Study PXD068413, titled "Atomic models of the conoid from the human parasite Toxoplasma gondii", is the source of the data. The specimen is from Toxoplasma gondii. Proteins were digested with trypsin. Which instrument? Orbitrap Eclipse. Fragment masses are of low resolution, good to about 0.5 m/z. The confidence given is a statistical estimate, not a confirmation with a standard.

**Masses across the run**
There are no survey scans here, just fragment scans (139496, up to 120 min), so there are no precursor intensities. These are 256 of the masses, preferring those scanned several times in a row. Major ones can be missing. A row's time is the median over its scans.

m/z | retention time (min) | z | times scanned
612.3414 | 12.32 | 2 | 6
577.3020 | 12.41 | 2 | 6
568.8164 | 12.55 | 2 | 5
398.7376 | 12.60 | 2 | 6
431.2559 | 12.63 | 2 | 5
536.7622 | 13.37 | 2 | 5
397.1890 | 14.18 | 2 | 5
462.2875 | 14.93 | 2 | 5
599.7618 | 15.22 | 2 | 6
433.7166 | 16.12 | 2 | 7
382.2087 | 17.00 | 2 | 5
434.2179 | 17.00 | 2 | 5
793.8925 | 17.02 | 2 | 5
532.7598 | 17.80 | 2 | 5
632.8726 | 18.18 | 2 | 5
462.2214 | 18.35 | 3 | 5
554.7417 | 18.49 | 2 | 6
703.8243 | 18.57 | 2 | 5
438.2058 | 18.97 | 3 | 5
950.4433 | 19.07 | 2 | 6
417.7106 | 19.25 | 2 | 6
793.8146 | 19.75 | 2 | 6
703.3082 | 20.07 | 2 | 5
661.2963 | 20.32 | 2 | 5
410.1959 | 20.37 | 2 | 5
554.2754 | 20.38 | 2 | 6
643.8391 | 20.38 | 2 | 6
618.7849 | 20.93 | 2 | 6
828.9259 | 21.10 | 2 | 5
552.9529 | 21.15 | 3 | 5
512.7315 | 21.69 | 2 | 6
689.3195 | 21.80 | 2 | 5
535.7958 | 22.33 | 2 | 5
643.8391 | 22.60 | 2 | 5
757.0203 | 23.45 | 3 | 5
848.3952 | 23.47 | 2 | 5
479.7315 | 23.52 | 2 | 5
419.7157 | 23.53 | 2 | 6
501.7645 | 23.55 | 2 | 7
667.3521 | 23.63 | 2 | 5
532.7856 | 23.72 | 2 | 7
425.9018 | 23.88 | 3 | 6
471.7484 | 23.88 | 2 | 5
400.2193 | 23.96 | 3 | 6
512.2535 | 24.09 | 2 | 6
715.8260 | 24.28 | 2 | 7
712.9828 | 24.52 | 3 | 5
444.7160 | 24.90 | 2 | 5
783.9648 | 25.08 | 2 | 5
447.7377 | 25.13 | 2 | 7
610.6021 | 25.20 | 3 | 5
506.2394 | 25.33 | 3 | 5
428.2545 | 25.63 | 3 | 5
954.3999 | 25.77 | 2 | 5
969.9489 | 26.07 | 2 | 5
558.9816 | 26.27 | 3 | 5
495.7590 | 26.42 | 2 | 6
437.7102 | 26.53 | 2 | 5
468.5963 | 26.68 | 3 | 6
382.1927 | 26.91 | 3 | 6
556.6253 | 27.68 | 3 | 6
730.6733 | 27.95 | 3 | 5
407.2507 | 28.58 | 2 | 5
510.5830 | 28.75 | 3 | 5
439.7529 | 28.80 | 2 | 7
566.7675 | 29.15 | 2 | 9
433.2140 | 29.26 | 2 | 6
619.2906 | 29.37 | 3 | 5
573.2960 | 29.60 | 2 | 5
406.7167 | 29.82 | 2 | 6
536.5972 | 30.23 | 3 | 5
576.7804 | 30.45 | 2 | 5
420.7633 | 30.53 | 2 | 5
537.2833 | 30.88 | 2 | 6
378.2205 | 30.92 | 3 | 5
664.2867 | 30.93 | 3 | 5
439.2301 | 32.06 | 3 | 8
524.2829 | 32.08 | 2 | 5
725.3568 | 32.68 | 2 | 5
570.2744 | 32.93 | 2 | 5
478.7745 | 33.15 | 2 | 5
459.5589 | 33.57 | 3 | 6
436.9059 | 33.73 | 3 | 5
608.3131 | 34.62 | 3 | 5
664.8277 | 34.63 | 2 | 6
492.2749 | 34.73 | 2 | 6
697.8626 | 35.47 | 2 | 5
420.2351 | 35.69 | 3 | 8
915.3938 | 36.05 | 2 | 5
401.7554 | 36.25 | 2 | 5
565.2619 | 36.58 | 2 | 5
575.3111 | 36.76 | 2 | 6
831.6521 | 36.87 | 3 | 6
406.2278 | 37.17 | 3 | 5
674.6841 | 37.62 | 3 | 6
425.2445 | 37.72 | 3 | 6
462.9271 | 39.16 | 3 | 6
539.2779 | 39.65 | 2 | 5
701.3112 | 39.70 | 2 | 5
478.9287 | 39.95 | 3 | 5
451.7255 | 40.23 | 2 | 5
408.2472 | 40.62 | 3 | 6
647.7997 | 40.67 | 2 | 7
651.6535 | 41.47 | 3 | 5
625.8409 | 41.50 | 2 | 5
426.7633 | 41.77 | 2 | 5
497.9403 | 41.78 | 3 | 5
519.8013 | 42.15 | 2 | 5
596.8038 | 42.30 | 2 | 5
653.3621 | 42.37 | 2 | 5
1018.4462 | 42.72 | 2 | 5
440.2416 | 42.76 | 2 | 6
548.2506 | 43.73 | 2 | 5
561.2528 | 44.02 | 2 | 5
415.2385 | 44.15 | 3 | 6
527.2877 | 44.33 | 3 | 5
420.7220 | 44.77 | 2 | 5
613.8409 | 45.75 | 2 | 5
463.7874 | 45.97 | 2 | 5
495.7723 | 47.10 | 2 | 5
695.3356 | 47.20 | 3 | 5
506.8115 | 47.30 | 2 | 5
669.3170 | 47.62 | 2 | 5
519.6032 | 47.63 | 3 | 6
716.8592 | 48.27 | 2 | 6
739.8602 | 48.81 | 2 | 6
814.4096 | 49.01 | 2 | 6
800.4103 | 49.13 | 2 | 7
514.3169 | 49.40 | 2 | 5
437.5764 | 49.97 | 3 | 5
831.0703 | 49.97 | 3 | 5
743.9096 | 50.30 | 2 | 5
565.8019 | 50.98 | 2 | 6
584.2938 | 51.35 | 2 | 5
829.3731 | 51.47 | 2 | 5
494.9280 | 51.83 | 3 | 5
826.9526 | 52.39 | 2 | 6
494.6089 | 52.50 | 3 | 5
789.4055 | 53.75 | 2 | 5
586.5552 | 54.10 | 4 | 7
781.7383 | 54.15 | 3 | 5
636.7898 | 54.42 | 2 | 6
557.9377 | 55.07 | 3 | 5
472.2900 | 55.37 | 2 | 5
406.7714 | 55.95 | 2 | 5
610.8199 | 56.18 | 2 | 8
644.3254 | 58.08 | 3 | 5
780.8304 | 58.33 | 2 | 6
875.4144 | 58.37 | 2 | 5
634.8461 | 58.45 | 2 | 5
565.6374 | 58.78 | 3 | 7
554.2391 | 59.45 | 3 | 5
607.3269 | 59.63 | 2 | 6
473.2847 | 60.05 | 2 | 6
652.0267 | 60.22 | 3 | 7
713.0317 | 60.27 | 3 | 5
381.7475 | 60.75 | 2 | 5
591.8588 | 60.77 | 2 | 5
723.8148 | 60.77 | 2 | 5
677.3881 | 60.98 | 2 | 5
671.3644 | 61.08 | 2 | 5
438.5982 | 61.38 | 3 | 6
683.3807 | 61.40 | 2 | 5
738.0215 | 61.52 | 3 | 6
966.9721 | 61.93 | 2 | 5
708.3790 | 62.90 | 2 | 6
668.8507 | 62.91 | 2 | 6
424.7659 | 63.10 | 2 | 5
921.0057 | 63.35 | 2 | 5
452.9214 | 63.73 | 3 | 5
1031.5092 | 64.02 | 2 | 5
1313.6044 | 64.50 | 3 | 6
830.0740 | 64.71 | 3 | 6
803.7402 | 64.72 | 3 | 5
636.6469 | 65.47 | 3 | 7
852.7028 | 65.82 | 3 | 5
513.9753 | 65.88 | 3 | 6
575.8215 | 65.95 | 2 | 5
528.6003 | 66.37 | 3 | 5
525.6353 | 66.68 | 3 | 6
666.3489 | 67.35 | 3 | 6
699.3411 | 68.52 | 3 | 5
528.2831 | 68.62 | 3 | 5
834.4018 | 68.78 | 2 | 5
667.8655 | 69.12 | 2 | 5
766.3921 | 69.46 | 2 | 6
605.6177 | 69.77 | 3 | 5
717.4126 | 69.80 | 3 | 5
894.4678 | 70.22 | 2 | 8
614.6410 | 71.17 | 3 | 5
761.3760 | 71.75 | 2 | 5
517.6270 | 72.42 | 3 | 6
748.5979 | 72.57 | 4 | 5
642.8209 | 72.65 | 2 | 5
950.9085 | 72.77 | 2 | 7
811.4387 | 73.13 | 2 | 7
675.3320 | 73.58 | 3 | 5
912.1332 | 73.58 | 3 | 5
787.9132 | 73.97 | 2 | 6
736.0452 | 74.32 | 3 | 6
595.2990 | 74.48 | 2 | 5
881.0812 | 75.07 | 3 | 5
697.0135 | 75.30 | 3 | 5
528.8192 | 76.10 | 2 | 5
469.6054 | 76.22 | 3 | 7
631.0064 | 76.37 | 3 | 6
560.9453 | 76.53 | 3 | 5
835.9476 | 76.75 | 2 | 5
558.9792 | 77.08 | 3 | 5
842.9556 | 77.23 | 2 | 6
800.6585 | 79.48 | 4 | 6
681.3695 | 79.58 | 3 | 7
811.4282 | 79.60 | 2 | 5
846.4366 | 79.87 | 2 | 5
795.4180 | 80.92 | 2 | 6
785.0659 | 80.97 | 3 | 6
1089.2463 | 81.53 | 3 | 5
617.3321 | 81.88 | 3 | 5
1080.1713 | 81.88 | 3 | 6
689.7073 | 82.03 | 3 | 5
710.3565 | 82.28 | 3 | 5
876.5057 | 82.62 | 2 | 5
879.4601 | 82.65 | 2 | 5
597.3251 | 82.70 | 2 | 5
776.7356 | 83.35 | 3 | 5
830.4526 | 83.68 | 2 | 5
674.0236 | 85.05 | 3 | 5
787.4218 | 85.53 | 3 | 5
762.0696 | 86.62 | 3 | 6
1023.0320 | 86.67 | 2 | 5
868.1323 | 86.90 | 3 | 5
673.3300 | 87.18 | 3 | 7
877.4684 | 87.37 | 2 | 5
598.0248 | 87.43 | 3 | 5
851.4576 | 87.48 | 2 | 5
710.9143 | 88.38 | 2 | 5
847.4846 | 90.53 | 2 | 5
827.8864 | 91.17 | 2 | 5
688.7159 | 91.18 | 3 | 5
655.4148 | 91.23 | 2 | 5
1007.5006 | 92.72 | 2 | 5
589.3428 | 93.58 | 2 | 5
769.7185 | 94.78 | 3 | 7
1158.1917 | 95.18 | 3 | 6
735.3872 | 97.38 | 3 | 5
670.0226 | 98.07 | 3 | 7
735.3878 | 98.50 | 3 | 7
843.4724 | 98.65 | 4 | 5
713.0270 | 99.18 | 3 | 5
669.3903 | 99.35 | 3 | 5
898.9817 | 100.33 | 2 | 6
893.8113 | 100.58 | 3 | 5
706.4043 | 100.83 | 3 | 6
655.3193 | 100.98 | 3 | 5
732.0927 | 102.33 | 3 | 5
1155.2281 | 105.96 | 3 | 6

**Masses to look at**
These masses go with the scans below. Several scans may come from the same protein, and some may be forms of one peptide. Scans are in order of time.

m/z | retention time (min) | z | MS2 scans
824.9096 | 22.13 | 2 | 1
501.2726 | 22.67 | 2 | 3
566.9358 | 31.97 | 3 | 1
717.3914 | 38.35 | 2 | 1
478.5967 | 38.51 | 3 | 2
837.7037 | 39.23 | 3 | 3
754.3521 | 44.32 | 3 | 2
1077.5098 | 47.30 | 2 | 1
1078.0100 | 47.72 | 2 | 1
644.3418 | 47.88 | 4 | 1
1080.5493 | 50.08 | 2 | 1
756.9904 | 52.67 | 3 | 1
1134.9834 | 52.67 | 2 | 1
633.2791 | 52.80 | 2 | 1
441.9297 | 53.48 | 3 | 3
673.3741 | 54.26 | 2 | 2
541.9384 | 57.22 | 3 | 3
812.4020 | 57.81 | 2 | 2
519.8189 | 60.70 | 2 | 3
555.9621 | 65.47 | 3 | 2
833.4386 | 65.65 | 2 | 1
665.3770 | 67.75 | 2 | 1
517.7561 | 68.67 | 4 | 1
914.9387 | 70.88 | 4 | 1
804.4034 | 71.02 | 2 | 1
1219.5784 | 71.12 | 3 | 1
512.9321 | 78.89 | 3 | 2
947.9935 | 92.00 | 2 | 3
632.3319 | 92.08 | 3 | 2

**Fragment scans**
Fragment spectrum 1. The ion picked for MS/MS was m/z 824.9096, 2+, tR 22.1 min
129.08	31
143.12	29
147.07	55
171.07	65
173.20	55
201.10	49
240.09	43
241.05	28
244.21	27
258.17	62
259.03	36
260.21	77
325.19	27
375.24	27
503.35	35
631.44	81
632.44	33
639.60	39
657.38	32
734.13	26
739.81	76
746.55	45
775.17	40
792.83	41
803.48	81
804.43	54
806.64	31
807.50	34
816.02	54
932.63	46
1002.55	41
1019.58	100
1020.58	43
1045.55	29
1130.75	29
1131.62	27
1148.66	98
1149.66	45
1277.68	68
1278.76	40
Marked peaks: no assignments
Proposed peptide: unknown

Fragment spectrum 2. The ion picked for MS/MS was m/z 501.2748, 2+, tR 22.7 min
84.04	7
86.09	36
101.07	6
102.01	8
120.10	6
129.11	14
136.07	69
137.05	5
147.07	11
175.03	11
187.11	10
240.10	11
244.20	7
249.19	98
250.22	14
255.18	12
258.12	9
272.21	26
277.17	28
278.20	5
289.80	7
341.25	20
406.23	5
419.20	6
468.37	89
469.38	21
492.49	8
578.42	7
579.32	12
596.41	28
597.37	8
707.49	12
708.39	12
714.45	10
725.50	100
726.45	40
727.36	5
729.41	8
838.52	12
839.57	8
Marked peaks:
175.03: y1
272.21: y2
468.37: y4
596.41: y5
725.50: y6
838.52: y7
277.17: b2
406.23: b3
255.18: y2-NH3
578.42: y5-H2O
579.32: y5-NH3
707.49: y6-H2O
708.39: y6-NH3
249.19: a2
492.49: parent-H2O^2
86.09: immonium L/I
469.38: y4 iso1
597.37: y5 iso1
726.45: y6 iso1
839.57: y7 iso1
Proposed peptide: YIEQPVPR
Reliability: 99%
From: Alveolin domain containing intermediate filament IMC9 (TGRH88_045790, A0A7J6JZN4)

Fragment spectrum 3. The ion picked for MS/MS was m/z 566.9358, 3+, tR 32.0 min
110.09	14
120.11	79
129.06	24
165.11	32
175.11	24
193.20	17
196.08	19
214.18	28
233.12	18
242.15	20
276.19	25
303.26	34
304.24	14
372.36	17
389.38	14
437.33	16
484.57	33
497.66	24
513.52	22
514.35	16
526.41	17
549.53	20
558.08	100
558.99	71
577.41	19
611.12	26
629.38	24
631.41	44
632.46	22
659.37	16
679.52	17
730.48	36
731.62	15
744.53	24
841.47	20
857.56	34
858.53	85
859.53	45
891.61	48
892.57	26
Marked peaks: no assignments
Proposed peptide: unknown

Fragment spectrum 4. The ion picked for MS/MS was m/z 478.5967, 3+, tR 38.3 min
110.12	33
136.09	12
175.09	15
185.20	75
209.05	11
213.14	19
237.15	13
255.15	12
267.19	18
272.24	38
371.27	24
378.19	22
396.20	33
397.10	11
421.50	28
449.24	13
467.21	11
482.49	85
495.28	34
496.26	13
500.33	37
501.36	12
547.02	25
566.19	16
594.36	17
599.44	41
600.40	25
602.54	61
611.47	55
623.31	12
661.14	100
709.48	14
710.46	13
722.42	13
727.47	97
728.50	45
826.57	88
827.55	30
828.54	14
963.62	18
Marked peaks:
175.09: y1
272.24: y2
371.27: y3
500.33: y4
599.44: y5
727.47: y6
826.57: y7
963.62: y8
482.49: y8^2
547.02: y9^2
611.47: y10^2
661.14: y11^2
213.14: b2
255.15: y2-NH3
709.48: y6-H2O
185.20: a2
110.12: immonium H
501.36: y4 iso1
728.50: y6 iso1
827.55: y7 iso1
Proposed peptide: IVEEHVQVEVPR
Reliability: 99%
From: Alveolin domain containing intermediate filament IMC9 (TGRH88_045790, A0A7J6JZN4)

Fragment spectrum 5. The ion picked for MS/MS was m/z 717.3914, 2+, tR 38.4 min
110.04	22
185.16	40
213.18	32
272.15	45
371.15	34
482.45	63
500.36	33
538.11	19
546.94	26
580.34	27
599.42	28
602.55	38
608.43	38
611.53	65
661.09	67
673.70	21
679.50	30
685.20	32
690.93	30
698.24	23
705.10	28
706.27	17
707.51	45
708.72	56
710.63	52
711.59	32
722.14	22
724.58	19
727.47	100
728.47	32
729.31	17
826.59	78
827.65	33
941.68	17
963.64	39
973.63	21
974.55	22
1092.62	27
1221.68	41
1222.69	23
Same neutral mass as scan 4, at another charge and at about the same time. Recurring here: that scan's y5, y6, y7, y8, y8^2, y9^2, y10^2 and y11^2.
Marked peaks:
272.15: y2
371.15: y3
500.36: y4
599.42: y5
727.47: y6
826.59: y7
963.64: y8
482.45: y8^2
1092.62: y9
546.94: y9^2
1221.68: y10
611.53: y10^2
661.09: y11^2
213.18: b2
608.43: b5
707.51: b6
538.11: y9-H2O^2
185.16: a2
580.34: a5
708.72: parent-H2O^2
110.04: immonium H
728.47: y6 iso1
827.65: y7 iso1
1222.69: y10 iso1
Proposed peptide: IVEEHVQVEVPR
Reliability: 99%
From: Alveolin domain containing intermediate filament IMC9 (TGRH88_045790, A0A7J6JZN4)

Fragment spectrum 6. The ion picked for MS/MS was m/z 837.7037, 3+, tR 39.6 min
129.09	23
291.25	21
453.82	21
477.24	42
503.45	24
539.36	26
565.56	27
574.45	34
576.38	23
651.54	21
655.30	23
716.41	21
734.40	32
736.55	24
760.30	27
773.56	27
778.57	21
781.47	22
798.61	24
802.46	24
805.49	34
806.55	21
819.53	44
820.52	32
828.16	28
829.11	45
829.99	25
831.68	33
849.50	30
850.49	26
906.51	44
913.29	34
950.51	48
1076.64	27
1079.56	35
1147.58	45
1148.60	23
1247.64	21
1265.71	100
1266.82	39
Marked peaks:
291.25: y3
477.24: y5
576.38: y6
849.50: y9
950.51: y10
1079.56: y11
1265.71: y13
906.51: b9
453.82: b9^2
503.45: b10^2
1076.64: b11
1147.58: b12
574.45: b12^2
781.47: b16^2
1247.64: y13-H2O
716.41: b7-H2O or y8-H2O
734.40: b7 or y8
1148.60: b12 iso1
1266.82: y13 iso1
Proposed peptide: NKDSSDSGDVAAVGEETDSAVADGSK
Reliability: 90%
From: Aspartic protease 3 (ASP3, Q6J6C2)

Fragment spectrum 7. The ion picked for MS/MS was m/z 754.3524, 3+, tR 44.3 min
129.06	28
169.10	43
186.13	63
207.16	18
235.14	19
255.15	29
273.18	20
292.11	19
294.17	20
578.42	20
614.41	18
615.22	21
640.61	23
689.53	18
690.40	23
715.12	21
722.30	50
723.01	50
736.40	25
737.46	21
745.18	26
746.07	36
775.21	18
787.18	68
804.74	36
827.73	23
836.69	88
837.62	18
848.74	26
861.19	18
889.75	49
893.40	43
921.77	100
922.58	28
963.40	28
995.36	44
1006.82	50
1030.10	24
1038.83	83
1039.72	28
Marked peaks:
294.17: y2
578.42: y5
614.41: y11^2
722.30: y13^2
787.18: y14^2
836.69: y15^2
893.40: y16^2
921.77: y17^2
995.36: y18^2
1038.83: y19^2
186.13: b2
273.18: b3
689.53: b7
129.06: y1-H2O
255.15: b3-H2O
Proposed peptide: GQSFGLVESEGGHNM(+15.99)HGNIFK
Reliability: 99%
From: Aspartic protease 3 (ASP3, Q6J6C2)

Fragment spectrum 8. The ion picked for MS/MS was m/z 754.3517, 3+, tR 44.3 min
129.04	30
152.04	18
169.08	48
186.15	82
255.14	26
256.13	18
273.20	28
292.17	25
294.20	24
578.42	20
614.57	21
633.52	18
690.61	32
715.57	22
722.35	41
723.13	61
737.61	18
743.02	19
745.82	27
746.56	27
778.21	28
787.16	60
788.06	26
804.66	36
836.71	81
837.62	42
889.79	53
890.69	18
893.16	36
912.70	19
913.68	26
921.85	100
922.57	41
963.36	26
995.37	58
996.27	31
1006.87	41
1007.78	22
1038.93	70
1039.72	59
Same precursor as scan 7 and at about the same time. Shared peaks include that scan's y11^2, y13^2, y14^2, y15^2, y16^2, y17^2, y18^2 and y19^2.
Marked peaks:
294.20: y2
578.42: y5
715.57: y6
614.57: y11^2
722.35: y13^2
787.16: y14^2
836.71: y15^2
893.16: y16^2
921.85: y17^2
995.37: y18^2
1038.93: y19^2
186.15: b2
273.20: b3
129.04: y1-H2O
912.70: y17-H2O^2
255.14: b3-H2O
Proposed peptide: GQSFGLVESEGGHNM(+15.99)HGNIFK
Reliability: 99%
From: Aspartic protease 3 (ASP3, Q6J6C2)

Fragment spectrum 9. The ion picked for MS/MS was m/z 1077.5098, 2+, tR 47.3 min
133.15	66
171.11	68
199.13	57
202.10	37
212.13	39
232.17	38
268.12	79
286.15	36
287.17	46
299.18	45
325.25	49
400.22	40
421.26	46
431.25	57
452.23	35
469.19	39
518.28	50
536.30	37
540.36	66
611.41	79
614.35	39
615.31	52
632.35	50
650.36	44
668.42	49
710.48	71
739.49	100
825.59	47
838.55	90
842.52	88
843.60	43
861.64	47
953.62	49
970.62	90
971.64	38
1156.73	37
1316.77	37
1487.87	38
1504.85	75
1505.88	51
Marked peaks:
133.15: y1
232.17: y2
431.25: y4
518.28: y5
842.52: y8
970.62: y9
1156.73: y11
1316.77: y12
1504.85: y14
202.10: b2
299.18: b3
400.22: b4
650.36: b6
838.55: b8
469.19: b5-H2O
632.35: b6-H2O
843.60: y8 iso1
971.64: y9 iso1
1505.88: y14 iso1
Proposed peptide: NSPTSYSTC(+57.02)SVKPNLSQAVN
Reliability: 99%
From: Alveolin domain containing intermediate filament IMC9 (TGRH88_045790, A0A7J6JZN4)

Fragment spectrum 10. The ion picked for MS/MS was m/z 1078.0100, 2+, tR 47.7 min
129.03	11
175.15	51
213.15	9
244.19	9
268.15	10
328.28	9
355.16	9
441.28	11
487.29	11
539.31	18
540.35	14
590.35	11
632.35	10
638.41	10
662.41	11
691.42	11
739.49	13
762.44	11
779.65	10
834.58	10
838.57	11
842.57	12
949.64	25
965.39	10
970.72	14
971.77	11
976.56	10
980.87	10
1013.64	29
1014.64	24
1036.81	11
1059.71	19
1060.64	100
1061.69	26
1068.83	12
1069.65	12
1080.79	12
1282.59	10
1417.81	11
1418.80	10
Marked peaks:
842.57: y8
970.72: y9
1069.65: y10
1417.81: y13
834.58: y15^2
487.29: b5
838.57: b8
762.44: b14^2
632.35: b6-H2O
1068.83: parent-H2O^2
971.77: y9 iso1
1418.80: y13 iso1
Proposed peptide: NSPTSYSTC(+57.02)SVKPNLSQAVN selected as M+1
Reliability: 90%
From: Alveolin domain containing intermediate filament IMC9 (TGRH88_045790, A0A7J6JZN4)

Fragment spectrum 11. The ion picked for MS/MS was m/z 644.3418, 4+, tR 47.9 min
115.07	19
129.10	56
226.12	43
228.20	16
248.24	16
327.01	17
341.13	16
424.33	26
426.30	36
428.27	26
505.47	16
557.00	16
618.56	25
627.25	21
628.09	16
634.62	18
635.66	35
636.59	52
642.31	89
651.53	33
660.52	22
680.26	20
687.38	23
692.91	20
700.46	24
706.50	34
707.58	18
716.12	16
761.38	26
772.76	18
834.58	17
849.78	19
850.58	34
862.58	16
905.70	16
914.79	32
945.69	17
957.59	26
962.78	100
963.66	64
Marked peaks:
248.24: y2
706.50: y6
834.58: y7
660.52: y11^2
962.78: y16^2
642.31: y16^3
228.20: b2
115.07: b2^2
426.30: b4
651.53: b6
129.10: y1-H2O
945.69: y8-H2O
505.47: b5-H2O
707.58: y6 iso1
Proposed peptide: KVPTPQPQDTYQEVEKPVYVTK
Reliability: 90%
From: Alveolin domain containing intermediate filament IMC9 (TGRH88_045790, A0A7J6JZN4)

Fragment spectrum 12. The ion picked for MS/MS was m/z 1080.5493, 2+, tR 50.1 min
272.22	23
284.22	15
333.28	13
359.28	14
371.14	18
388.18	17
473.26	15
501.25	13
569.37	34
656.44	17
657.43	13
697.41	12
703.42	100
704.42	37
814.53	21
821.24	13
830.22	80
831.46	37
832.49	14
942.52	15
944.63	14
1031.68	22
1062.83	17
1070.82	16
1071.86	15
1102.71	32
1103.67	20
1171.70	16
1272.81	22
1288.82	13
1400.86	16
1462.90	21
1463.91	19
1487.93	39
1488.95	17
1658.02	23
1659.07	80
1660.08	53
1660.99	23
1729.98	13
Marked peaks:
272.22: y2
359.28: y3
569.37: y5
656.44: y6
814.53: y8
942.52: y9
1070.82: y10
1171.70: y11
1272.81: y12
1400.86: y13
1487.93: y14
1658.02: y16
333.28: b4
1488.95: y14 iso1
Proposed peptide: GTSSVAGLSQTTQQSASPLSPR
Reliability: 95%
Not ruled out: SQDGLPVSSSVASLKPGSESAR selected as M+1 (confidence 5%)
Another sequence also explains some of the peaks.
From: Alveolin domain containing intermediate filament IMC9 (TGRH88_045790, A0A7J6JZN4)

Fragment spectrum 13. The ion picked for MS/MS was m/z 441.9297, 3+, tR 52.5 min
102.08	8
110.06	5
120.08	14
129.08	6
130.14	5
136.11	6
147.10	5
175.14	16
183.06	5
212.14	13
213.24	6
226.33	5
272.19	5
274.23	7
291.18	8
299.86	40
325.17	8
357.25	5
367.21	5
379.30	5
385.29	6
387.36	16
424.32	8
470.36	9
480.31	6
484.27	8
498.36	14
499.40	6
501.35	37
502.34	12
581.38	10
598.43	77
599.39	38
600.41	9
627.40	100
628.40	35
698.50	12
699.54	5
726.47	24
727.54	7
Marked peaks:
175.14: y1
274.23: y2
387.36: y3
501.35: y4
598.43: y5
299.86: y5^2
385.29: b3
498.36: b4
627.40: b5
726.47: b6
581.38: y5-NH3
367.21: b3-H2O
480.31: b4-H2O
102.08: a1
357.25: a3
698.50: a6
470.36: y8^2 or a4
499.40: b4 iso1
502.34: y4 iso1
599.39: y5 iso1
628.40: b5 iso1
727.54: b6 iso1
Proposed peptide: ERVLEVPNIVR
Reliability: 99%
From: Alveolin domain containing intermediate filament IMC9 (TGRH88_045790, A0A7J6JZN4)

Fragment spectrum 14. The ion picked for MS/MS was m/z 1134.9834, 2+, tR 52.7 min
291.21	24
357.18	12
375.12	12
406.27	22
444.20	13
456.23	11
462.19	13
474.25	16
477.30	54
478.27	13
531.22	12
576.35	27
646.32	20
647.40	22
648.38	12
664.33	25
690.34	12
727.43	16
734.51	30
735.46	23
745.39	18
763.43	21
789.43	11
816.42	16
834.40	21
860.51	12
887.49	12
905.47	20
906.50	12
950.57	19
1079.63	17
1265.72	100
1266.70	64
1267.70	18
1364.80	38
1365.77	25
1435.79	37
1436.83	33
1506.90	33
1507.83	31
Relative to scan 6, the neutral mass is about 242.14 Da lighter. The peaks in common include scan 6's y3, y5, y6, y10, y11 and y13. Shifted by that mass: that scan's b9 to 664.33 (b7 here), b11 to 834.40 (b9 here), b12 to 905.47 (b10 here).
Marked peaks:
291.21: y3
406.27: y4
477.30: y5
576.35: y6
647.40: y7
734.51: y8
950.57: y10
1079.63: y11
1265.72: y13
1364.80: y14
1435.79: y15
1506.90: y16
664.33: b7
763.43: b8
834.40: b9
905.47: b10
474.25: b5-H2O
531.22: b6-H2O
646.32: b7-H2O
745.39: b8-H2O
816.42: b9-H2O
887.49: b10-H2O
478.27: y5 iso1
648.38: y7 iso1
906.50: b10 iso1
1266.70: y13 iso1
1365.77: y14 iso1
1436.83: y15 iso1
1507.83: y16 iso1
Proposed peptide: DSSDSGDVAAVGEETDSAVADGSK
Reliability: 99%
From: Aspartic protease 3 (ASP3, Q6J6C2)

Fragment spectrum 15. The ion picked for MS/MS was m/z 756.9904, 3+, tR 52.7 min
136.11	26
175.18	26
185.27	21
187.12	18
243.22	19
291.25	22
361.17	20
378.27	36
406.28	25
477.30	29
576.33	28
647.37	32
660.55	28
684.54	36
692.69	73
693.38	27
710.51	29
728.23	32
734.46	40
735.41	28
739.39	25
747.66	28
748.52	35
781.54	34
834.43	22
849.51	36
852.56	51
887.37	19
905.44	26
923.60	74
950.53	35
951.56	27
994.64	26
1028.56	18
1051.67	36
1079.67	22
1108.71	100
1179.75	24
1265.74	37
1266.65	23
Same neutral mass as scan 14, in a different charge state and at about the same time. The peaks in common include scan 14's y4, y5, y6, y7, y8, y10, y11 and y13.
Marked peaks:
291.25: y3
406.28: y4
477.30: y5
576.33: y6
647.37: y7
734.46: y8
849.51: y9
950.53: y10
1079.67: y11
1265.74: y13
834.43: b9
905.44: b10
660.55: b14^2
887.37: b10-H2O
923.60: b20-H2O^2
175.18: a2
951.56: y10 iso1
1266.65: y13 iso1
Proposed peptide: DSSDSGDVAAVGEETDSAVADGSK
Reliability: 99%
From: Aspartic protease 3 (ASP3, Q6J6C2)

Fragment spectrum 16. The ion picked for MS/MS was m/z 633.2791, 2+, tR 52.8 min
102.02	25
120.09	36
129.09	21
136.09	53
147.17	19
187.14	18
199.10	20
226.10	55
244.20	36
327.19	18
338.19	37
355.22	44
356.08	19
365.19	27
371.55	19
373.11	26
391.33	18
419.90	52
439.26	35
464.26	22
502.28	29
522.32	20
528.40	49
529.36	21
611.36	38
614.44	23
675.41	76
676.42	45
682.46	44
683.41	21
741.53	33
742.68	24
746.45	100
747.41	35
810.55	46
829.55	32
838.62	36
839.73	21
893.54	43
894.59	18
Marked peaks:
147.17: y1
365.19: y3
528.40: y4
675.41: y5
338.19: y5^2
746.45: y6
893.54: y7
244.20: b2
373.11: b3
226.10: b2-H2O
355.22: b3-H2O
502.28: b4-H2O
102.02: a1
120.09: immonium F
136.09: immonium Y
529.36: y4 iso1
747.41: y6 iso1
894.59: y7 iso1
Proposed peptide: ENEFAFYM(+15.99)AK
Reliability: 99%
From: Aspartic protease 3 (ASP3, Q6J6C2)

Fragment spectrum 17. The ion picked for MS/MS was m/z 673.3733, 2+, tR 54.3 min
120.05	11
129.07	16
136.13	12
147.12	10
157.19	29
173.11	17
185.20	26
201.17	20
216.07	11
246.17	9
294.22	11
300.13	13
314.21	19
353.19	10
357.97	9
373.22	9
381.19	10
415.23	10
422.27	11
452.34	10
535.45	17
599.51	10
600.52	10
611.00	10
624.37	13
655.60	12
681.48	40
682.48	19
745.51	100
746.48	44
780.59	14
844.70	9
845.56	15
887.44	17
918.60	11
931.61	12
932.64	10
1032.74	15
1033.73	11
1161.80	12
Marked peaks:
147.12: y1
294.22: y2
422.27: y3
535.45: y4
745.51: y6
373.22: y6^2
844.70: y7
931.61: y8
1032.74: y9
1161.80: y10
185.20: b2
314.21: b3
415.23: b4
157.19: a2
746.48: y6 iso1
1033.73: y9 iso1
Proposed peptide: LAETSVPILQM(+15.99)K
Reliability: 99%
From: Aspartic protease 3 (ASP3, Q6J6C2)

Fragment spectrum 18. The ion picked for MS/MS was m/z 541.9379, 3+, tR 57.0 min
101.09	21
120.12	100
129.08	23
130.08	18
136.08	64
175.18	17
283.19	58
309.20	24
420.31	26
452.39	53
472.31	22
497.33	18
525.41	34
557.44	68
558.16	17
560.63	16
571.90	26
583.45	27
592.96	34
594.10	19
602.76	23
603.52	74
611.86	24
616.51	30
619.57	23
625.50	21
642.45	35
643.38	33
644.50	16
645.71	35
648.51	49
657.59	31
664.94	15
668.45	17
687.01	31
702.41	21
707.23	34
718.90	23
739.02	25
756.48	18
Marked peaks:
175.18: y1
472.31: y4
619.57: y5
452.39: y7^2
557.44: y9^2
592.96: y10^2
657.59: y11^2
739.02: y12^2
625.50: b10^2
616.51: b10-H2O^2
283.19: a2
120.12: immonium F
136.08: immonium Y
Proposed peptide: FYEAPIHM(+15.99)FPVTR
Reliability: 99%
From: Aspartic protease 3 (ASP3, Q6J6C2)

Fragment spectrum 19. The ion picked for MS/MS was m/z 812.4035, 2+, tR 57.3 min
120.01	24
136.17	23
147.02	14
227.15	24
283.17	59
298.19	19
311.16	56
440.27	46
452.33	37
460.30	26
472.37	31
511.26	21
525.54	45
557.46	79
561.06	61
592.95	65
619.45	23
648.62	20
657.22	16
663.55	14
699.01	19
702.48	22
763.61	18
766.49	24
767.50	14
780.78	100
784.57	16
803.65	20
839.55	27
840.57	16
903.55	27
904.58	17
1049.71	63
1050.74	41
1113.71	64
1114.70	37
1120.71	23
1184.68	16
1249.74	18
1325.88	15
Same neutral mass as scan 18, at another charge and at about the same time. Recurring here: that scan's y4, y5, y7^2, y9^2 and y10^2.
Marked peaks:
472.37: y4
619.45: y5
766.49: y6
903.55: y7
452.33: y7^2
1113.71: y9
557.46: y9^2
1184.68: y10
592.95: y10^2
311.16: b2
440.27: b3
511.26: b4
1249.74: b10
648.62: y11-H2O^2
283.17: a2
803.65: parent-H2O^2
136.17: immonium Y
767.50: y6 iso1
904.58: y7 iso1
1114.70: y9 iso1
Proposed peptide: FYEAPIHM(+15.99)FPVTR
Reliability: 99%
From: Aspartic protease 3 (ASP3, Q6J6C2)

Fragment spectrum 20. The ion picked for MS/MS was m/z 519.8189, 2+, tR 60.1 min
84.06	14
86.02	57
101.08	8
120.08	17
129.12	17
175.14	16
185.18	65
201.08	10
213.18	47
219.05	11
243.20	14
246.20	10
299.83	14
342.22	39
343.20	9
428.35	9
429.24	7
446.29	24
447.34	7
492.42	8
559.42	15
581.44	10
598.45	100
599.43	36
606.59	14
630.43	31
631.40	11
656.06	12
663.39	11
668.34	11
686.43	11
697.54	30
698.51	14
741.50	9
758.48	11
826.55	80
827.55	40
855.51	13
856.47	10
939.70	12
Relative to scan 13, this peptide measures about 285.14 Da lighter. The peaks in common include that scan's y1, y5 and y5^2. Shifted by that mass: scan 13's b4 to 213.18 (b2 here), b5 to 342.22 (b3 here).
Marked peaks:
175.14: y1
598.45: y5
299.83: y5^2
697.54: y6
826.55: y7
939.70: y8
213.18: b2
342.22: b3
581.44: y5-NH3
185.18: a2
86.02: immonium L/I
599.43: y5 iso1
698.51: y6 iso1
827.55: y7 iso1
Proposed peptide: VLEVPNIVR
Reliability: 99%
From: Alveolin domain containing intermediate filament IMC9 (TGRH88_045790, A0A7J6JZN4)

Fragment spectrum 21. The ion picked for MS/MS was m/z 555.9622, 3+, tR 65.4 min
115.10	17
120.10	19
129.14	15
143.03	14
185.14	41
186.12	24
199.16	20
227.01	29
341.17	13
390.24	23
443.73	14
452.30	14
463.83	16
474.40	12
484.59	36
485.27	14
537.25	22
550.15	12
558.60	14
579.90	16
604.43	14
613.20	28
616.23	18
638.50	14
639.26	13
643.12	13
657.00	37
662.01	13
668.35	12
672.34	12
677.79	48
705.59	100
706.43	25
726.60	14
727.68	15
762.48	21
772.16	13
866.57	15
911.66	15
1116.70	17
Marked peaks:
390.24: y4
537.25: y5
638.50: y6
866.57: y8
1116.70: y10
657.00: y12^2
705.59: y13^2
762.48: y14^2
143.03: b2
115.10: a2
120.10: immonium F
Proposed peptide: AANPPVHLDITFGTGR
Reliability: 99%
From: Aspartic protease 3 (ASP3, Q6J6C2)

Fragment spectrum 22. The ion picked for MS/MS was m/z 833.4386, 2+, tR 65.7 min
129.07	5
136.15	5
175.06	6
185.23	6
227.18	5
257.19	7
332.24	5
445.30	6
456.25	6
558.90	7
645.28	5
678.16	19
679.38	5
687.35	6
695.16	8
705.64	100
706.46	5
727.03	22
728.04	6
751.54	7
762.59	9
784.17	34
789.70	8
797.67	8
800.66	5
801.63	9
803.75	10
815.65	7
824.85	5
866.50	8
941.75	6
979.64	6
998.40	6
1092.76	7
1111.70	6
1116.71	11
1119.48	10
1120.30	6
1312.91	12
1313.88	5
The same neutral mass as scan 21, in a different charge state and at about the same time. Recurring here: scan 21's y8, y10, y13^2 and y14^2.
Marked peaks:
175.06: y1
751.54: y7
866.50: y8
979.64: y9
1116.71: y10
558.90: y10^2
1312.91: y12
705.64: y13^2
762.59: y14^2
257.19: b3
687.35: b7
800.66: b8
1111.70: b11-H2O
1313.88: y12 iso1
Proposed peptide: AANPPVHLDITFGTGR
Reliability: 99%
From: Aspartic protease 3 (ASP3, Q6J6C2)

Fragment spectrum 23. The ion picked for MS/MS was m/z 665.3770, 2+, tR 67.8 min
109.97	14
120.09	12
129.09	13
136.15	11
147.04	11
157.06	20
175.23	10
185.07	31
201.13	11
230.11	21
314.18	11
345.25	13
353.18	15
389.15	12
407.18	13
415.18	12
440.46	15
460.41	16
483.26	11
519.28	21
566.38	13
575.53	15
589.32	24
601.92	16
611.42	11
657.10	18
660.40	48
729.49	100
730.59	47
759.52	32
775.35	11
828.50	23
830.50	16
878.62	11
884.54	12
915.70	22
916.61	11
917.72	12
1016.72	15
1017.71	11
Relative to scan 17, this peptide measures about 15.99 Da lighter. Recurring here: scan 17's b2, b3, b4 and y1. Shifted by that mass: scan 17's y4 to 519.28, y6 to 729.49, y7 to 828.50, y8 to 915.70, y9 to 1016.72.
Marked peaks:
147.04: y1
519.28: y4
729.49: y6
828.50: y7
915.70: y8
1016.72: y9
185.07: b2
314.18: b3
415.18: b4
129.09: y1-H2O
389.15: y3-NH3
157.06: a2
730.59: y6 iso1
916.61: y8 iso1
1017.71: y9 iso1
Proposed peptide: LAETSVPILQMK
Reliability: 99%
From: Aspartic protease 3 (ASP3, Q6J6C2)

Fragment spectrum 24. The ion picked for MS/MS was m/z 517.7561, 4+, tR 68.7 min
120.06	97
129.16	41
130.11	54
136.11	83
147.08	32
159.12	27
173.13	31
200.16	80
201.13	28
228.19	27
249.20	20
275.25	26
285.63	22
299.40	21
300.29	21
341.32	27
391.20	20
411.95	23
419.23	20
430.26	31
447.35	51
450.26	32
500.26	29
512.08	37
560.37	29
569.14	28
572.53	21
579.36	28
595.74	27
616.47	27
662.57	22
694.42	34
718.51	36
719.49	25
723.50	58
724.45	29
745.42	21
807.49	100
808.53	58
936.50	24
Marked peaks:
147.08: y1
275.25: y2
447.35: y4
560.37: y5
723.50: y6
512.08: y9^2
662.57: y12^2
430.26: b3
616.47: b4
745.42: b5
129.16: y1-H2O
249.20: b2-H2O
572.53: b9-H2O^2
136.11: immonium Y
159.12: immonium W
724.45: y6 iso1
Proposed peptide: EHYWETSLDAIYIGDKK
Reliability: 99%
From: Aspartic protease 3 (ASP3, Q6J6C2)

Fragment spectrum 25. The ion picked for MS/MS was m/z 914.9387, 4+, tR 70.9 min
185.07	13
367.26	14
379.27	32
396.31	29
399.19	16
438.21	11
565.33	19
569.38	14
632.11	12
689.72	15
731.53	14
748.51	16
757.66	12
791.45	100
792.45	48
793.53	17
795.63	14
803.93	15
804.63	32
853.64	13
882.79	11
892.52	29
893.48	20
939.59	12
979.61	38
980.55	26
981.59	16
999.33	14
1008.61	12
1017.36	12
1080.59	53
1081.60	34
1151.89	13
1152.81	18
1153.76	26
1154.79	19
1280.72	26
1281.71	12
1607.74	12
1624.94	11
Marked peaks:
379.27: y3
565.33: y5
791.45: y7
396.31: y7^2
892.52: y8
979.61: y9
1080.59: y10
1017.36: y20^2
1624.94: b16
399.19: b4-NH3
569.38: b6-NH3
1607.74: b16-NH3
939.59: b19-H2O^2
1280.72: y12 or b13
792.45: y7 iso1
893.48: y8 iso1
1081.60: y10 iso1
Proposed peptide: QSEALGSVHASNVDTQPSSPSPSLSLTSTPEADGFR
Reliability: 90%
From: Alveolin domain containing intermediate filament IMC9 (TGRH88_045790, A0A7J6JZN4)

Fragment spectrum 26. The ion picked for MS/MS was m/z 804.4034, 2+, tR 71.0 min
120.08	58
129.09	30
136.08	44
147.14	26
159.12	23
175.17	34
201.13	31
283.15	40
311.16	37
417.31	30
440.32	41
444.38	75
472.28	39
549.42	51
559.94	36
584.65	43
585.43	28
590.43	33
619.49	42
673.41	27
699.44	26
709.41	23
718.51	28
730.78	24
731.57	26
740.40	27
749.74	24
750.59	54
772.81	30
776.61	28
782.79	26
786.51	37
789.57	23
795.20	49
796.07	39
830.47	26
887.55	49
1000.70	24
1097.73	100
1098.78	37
Relative to scan 18, the neutral mass is about 16.00 Da lighter. Recurring here: that scan's y1, y4 and y5. Shifted by that mass, divided by the ion's charge: scan 18's y7^2 to 444.38, y9^2 to 549.42.
Marked peaks:
175.17: y1
472.28: y4
619.49: y5
750.59: y6
887.55: y7
444.38: y7^2
1000.70: y8
1097.73: y9
549.42: y9^2
311.16: b2
440.32: b3
590.43: b5-H2O
283.15: a2
830.47: a7
795.20: parent-H2O^2
136.08: immonium Y
1098.78: y9 iso1
Proposed peptide: FYEAPIHMFPVTR
Reliability: 99%
From: Aspartic protease 3 (ASP3, Q6J6C2)

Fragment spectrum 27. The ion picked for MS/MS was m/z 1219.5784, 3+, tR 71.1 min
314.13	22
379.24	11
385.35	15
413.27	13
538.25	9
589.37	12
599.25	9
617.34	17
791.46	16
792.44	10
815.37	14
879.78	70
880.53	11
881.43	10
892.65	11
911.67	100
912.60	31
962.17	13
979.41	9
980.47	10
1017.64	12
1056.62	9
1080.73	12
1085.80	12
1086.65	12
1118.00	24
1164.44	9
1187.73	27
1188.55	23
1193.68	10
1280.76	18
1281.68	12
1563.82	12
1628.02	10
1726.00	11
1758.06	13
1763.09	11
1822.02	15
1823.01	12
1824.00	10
The same neutral mass as scan 25, in a different charge state and at about the same time. Recurring here: scan 25's y3, y7 and y8.
Marked peaks:
379.24: y3
791.46: y7
892.65: y8
1193.68: y11
980.47: b10
1280.76: y12 or b13
792.44: y7 iso1
Proposed peptide: QSEALGSVHASNVDTQPSSPSPSLSLTSTPEADGFR
Reliability: 90%
From: Alveolin domain containing intermediate filament IMC9 (TGRH88_045790, A0A7J6JZN4)

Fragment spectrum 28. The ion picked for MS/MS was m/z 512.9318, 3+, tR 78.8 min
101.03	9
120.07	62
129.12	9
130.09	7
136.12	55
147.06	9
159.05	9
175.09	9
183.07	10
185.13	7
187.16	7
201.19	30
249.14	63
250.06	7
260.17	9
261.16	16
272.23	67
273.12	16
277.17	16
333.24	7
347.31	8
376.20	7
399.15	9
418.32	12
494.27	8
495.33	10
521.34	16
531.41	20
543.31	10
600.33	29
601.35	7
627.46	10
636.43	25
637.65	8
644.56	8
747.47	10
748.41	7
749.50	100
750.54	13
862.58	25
Marked peaks:
175.09: y1
272.23: y2
543.31: y5
600.33: y6
747.47: y7
495.33: y9-H2O^2
120.07: immonium F
601.35: y6 iso1
Proposed peptide: GSQVSALFFGGVDPR
Reliability: 90%
From: Aspartic protease 3 (ASP3, Q6J6C2)

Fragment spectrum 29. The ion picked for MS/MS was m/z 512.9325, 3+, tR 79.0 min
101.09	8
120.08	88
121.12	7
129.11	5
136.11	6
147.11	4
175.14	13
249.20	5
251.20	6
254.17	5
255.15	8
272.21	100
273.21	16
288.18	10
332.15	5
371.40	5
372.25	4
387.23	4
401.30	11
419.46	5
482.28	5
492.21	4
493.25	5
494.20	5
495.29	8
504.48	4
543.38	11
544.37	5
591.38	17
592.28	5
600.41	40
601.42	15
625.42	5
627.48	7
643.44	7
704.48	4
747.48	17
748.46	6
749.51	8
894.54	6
Same precursor as scan 28 and at about the same time. Recurring here: scan 28's y1, y2, y5, y6 and y7.
Marked peaks:
175.14: y1
272.21: y2
387.23: y3
543.38: y5
600.41: y6
747.48: y7
894.54: y8
504.48: y9^2
643.44: b7
254.17: y2-H2O
495.29: y9-H2O^2
625.42: b7-H2O
120.08: immonium F
601.42: y6 iso1
748.46: y7 iso1
Proposed peptide: GSQVSALFFGGVDPR
Reliability: 99%
From: Aspartic protease 3 (ASP3, Q6J6C2)

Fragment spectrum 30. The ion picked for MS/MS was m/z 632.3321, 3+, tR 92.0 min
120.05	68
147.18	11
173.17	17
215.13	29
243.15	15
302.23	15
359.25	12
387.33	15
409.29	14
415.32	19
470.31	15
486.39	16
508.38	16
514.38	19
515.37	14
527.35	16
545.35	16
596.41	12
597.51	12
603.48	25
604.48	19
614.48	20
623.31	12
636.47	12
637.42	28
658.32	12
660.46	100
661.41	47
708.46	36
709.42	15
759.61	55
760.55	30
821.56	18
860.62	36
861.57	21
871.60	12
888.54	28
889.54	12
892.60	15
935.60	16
Marked peaks:
147.18: y1
603.48: y5
302.23: y5^2
660.46: y6
759.61: y7
860.62: y8
243.15: b2
387.33: b4
545.35: b6
658.32: b7
888.54: b9
470.31: b5-H2O
527.35: b6-H2O
215.13: a2
359.25: y3 or a4
120.05: immonium F
661.41: y6 iso1
760.55: y7 iso1
861.57: y8 iso1
889.54: b9 iso1
Proposed peptide: IEGSTGIDDFTVGPFLVK
Reliability: 99%
From: Aspartic protease 3 (ASP3, Q6J6C2)

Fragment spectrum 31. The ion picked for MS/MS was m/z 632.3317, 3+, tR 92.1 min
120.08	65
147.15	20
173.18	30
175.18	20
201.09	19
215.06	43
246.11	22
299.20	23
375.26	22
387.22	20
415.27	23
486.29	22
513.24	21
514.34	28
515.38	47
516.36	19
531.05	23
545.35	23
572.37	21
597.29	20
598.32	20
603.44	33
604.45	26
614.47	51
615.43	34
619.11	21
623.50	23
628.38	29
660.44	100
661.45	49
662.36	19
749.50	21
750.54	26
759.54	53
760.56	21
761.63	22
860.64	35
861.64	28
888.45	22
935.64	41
The same precursor as scan 30 and at about the same time. The peaks in common include that scan's b4, b6, b9, y1, y5, y6, y7 and y8.
Marked peaks:
147.15: y1
246.11: y2
603.44: y5
660.44: y6
759.54: y7
860.64: y8
387.22: b4
545.35: b6
888.45: b9
215.06: a2
120.08: immonium F
661.45: y6 iso1
760.56: y7 iso1
Proposed peptide: IEGSTGIDDFTVGPFLVK
Reliability: 99%
From: Aspartic protease 3 (ASP3, Q6J6C2)

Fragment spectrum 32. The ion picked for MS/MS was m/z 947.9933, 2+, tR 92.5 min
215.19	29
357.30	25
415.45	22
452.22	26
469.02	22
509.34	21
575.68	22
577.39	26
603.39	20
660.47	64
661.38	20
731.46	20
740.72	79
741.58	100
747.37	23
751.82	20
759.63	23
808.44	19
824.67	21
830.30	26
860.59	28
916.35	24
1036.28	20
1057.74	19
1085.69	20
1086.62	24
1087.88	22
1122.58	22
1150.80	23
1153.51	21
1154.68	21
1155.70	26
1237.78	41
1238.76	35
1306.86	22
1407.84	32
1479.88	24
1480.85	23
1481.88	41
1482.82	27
Same neutral mass as scan 31, in a different charge state and at about the same time. The peaks in common include that scan's y5, y6, y7 and y8.
Marked peaks:
603.39: y5
660.47: y6
759.63: y7
860.59: y8
1122.58: y10
1237.78: y11
1407.84: y13
741.58: y7-H2O
215.19: a2
661.38: y6 iso1
1238.76: y11 iso1
Proposed peptide: IEGSTGIDDFTVGPFLVK
Reliability: 90%
From: Aspartic protease 3 (ASP3, Q6J6C2)

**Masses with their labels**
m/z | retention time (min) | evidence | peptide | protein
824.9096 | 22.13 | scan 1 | unassigned | -
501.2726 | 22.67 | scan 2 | YIEQPVPR | Alveolin domain containing intermediate filament IMC9 (A0A7J6JZN4)
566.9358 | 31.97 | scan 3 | unassigned | -
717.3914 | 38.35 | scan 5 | IVEEHVQVEVPR | Alveolin domain containing intermediate filament IMC9 (A0A7J6JZN4)
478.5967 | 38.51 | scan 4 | IVEEHVQVEVPR | Alveolin domain containing intermediate filament IMC9 (A0A7J6JZN4)
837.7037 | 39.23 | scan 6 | NKDSSDSGDVAAVGEETDSAVADGSK | ASP3
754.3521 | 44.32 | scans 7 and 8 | GQSFGLVESEGGHNM(+15.99)HGNIFK | ASP3
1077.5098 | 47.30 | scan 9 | NSPTSYSTC(+57.02)SVKPNLSQAVN | Alveolin domain containing intermediate filament IMC9 (A0A7J6JZN4)
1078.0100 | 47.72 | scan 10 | NSPTSYSTC(+57.02)SVKPNLSQAVN selected as M+1 | Alveolin domain containing intermediate filament IMC9 (A0A7J6JZN4)
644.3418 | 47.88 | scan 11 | KVPTPQPQDTYQEVEKPVYVTK | Alveolin domain containing intermediate filament IMC9 (A0A7J6JZN4)
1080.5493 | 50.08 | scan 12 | GTSSVAGLSQTTQQSASPLSPR | Alveolin domain containing intermediate filament IMC9 (A0A7J6JZN4)
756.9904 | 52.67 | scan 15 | DSSDSGDVAAVGEETDSAVADGSK | ASP3
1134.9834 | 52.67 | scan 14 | DSSDSGDVAAVGEETDSAVADGSK | ASP3
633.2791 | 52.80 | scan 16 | ENEFAFYM(+15.99)AK | ASP3
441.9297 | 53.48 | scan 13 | ERVLEVPNIVR | Alveolin domain containing intermediate filament IMC9 (A0A7J6JZN4)
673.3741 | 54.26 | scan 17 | LAETSVPILQM(+15.99)K | ASP3
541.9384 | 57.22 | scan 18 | FYEAPIHM(+15.99)FPVTR | ASP3
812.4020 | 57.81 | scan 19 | FYEAPIHM(+15.99)FPVTR | ASP3
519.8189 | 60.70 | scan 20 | VLEVPNIVR | Alveolin domain containing intermediate filament IMC9 (A0A7J6JZN4)
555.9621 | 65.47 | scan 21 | AANPPVHLDITFGTGR | ASP3
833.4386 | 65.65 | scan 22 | AANPPVHLDITFGTGR | ASP3
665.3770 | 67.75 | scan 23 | LAETSVPILQMK | ASP3
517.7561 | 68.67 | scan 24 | EHYWETSLDAIYIGDKK | ASP3
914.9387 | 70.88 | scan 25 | QSEALGSVHASNVDTQPSSPSPSLSLTSTPEADGFR | Alveolin domain containing intermediate filament IMC9 (A0A7J6JZN4)
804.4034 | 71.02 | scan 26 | FYEAPIHMFPVTR | ASP3
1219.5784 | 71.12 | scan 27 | QSEALGSVHASNVDTQPSSPSPSLSLTSTPEADGFR | Alveolin domain containing intermediate filament IMC9 (A0A7J6JZN4)
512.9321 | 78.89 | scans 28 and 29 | GSQVSALFFGGVDPR | ASP3
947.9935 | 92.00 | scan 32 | IEGSTGIDDFTVGPFLVK | ASP3
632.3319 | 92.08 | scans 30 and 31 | IEGSTGIDDFTVGPFLVK | ASP3

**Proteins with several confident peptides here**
- Scans 2, 4, 5, 9, 10, 11, 12, 13, 20, 25 and 27: 8 peptides of Alveolin domain containing intermediate filament IMC9 (TGRH88_045790, A0A7J6JZN4). These scans cover residues 382-392, 540-547, 560-581, 594-605, 666-701 and 715-756 of its 756 residues.
- Scans 6, 7, 8, 14, 15, 16, 17, 18, 19, 21, 22, 23, 24, 26, 28, 29, 30, 31 and 32: 10 peptides of Aspartic protease 3 (ASP3, Q6J6C2). These scans cover residues 233-258, 266-277, 333-387 and 422-476 of its 643 residues.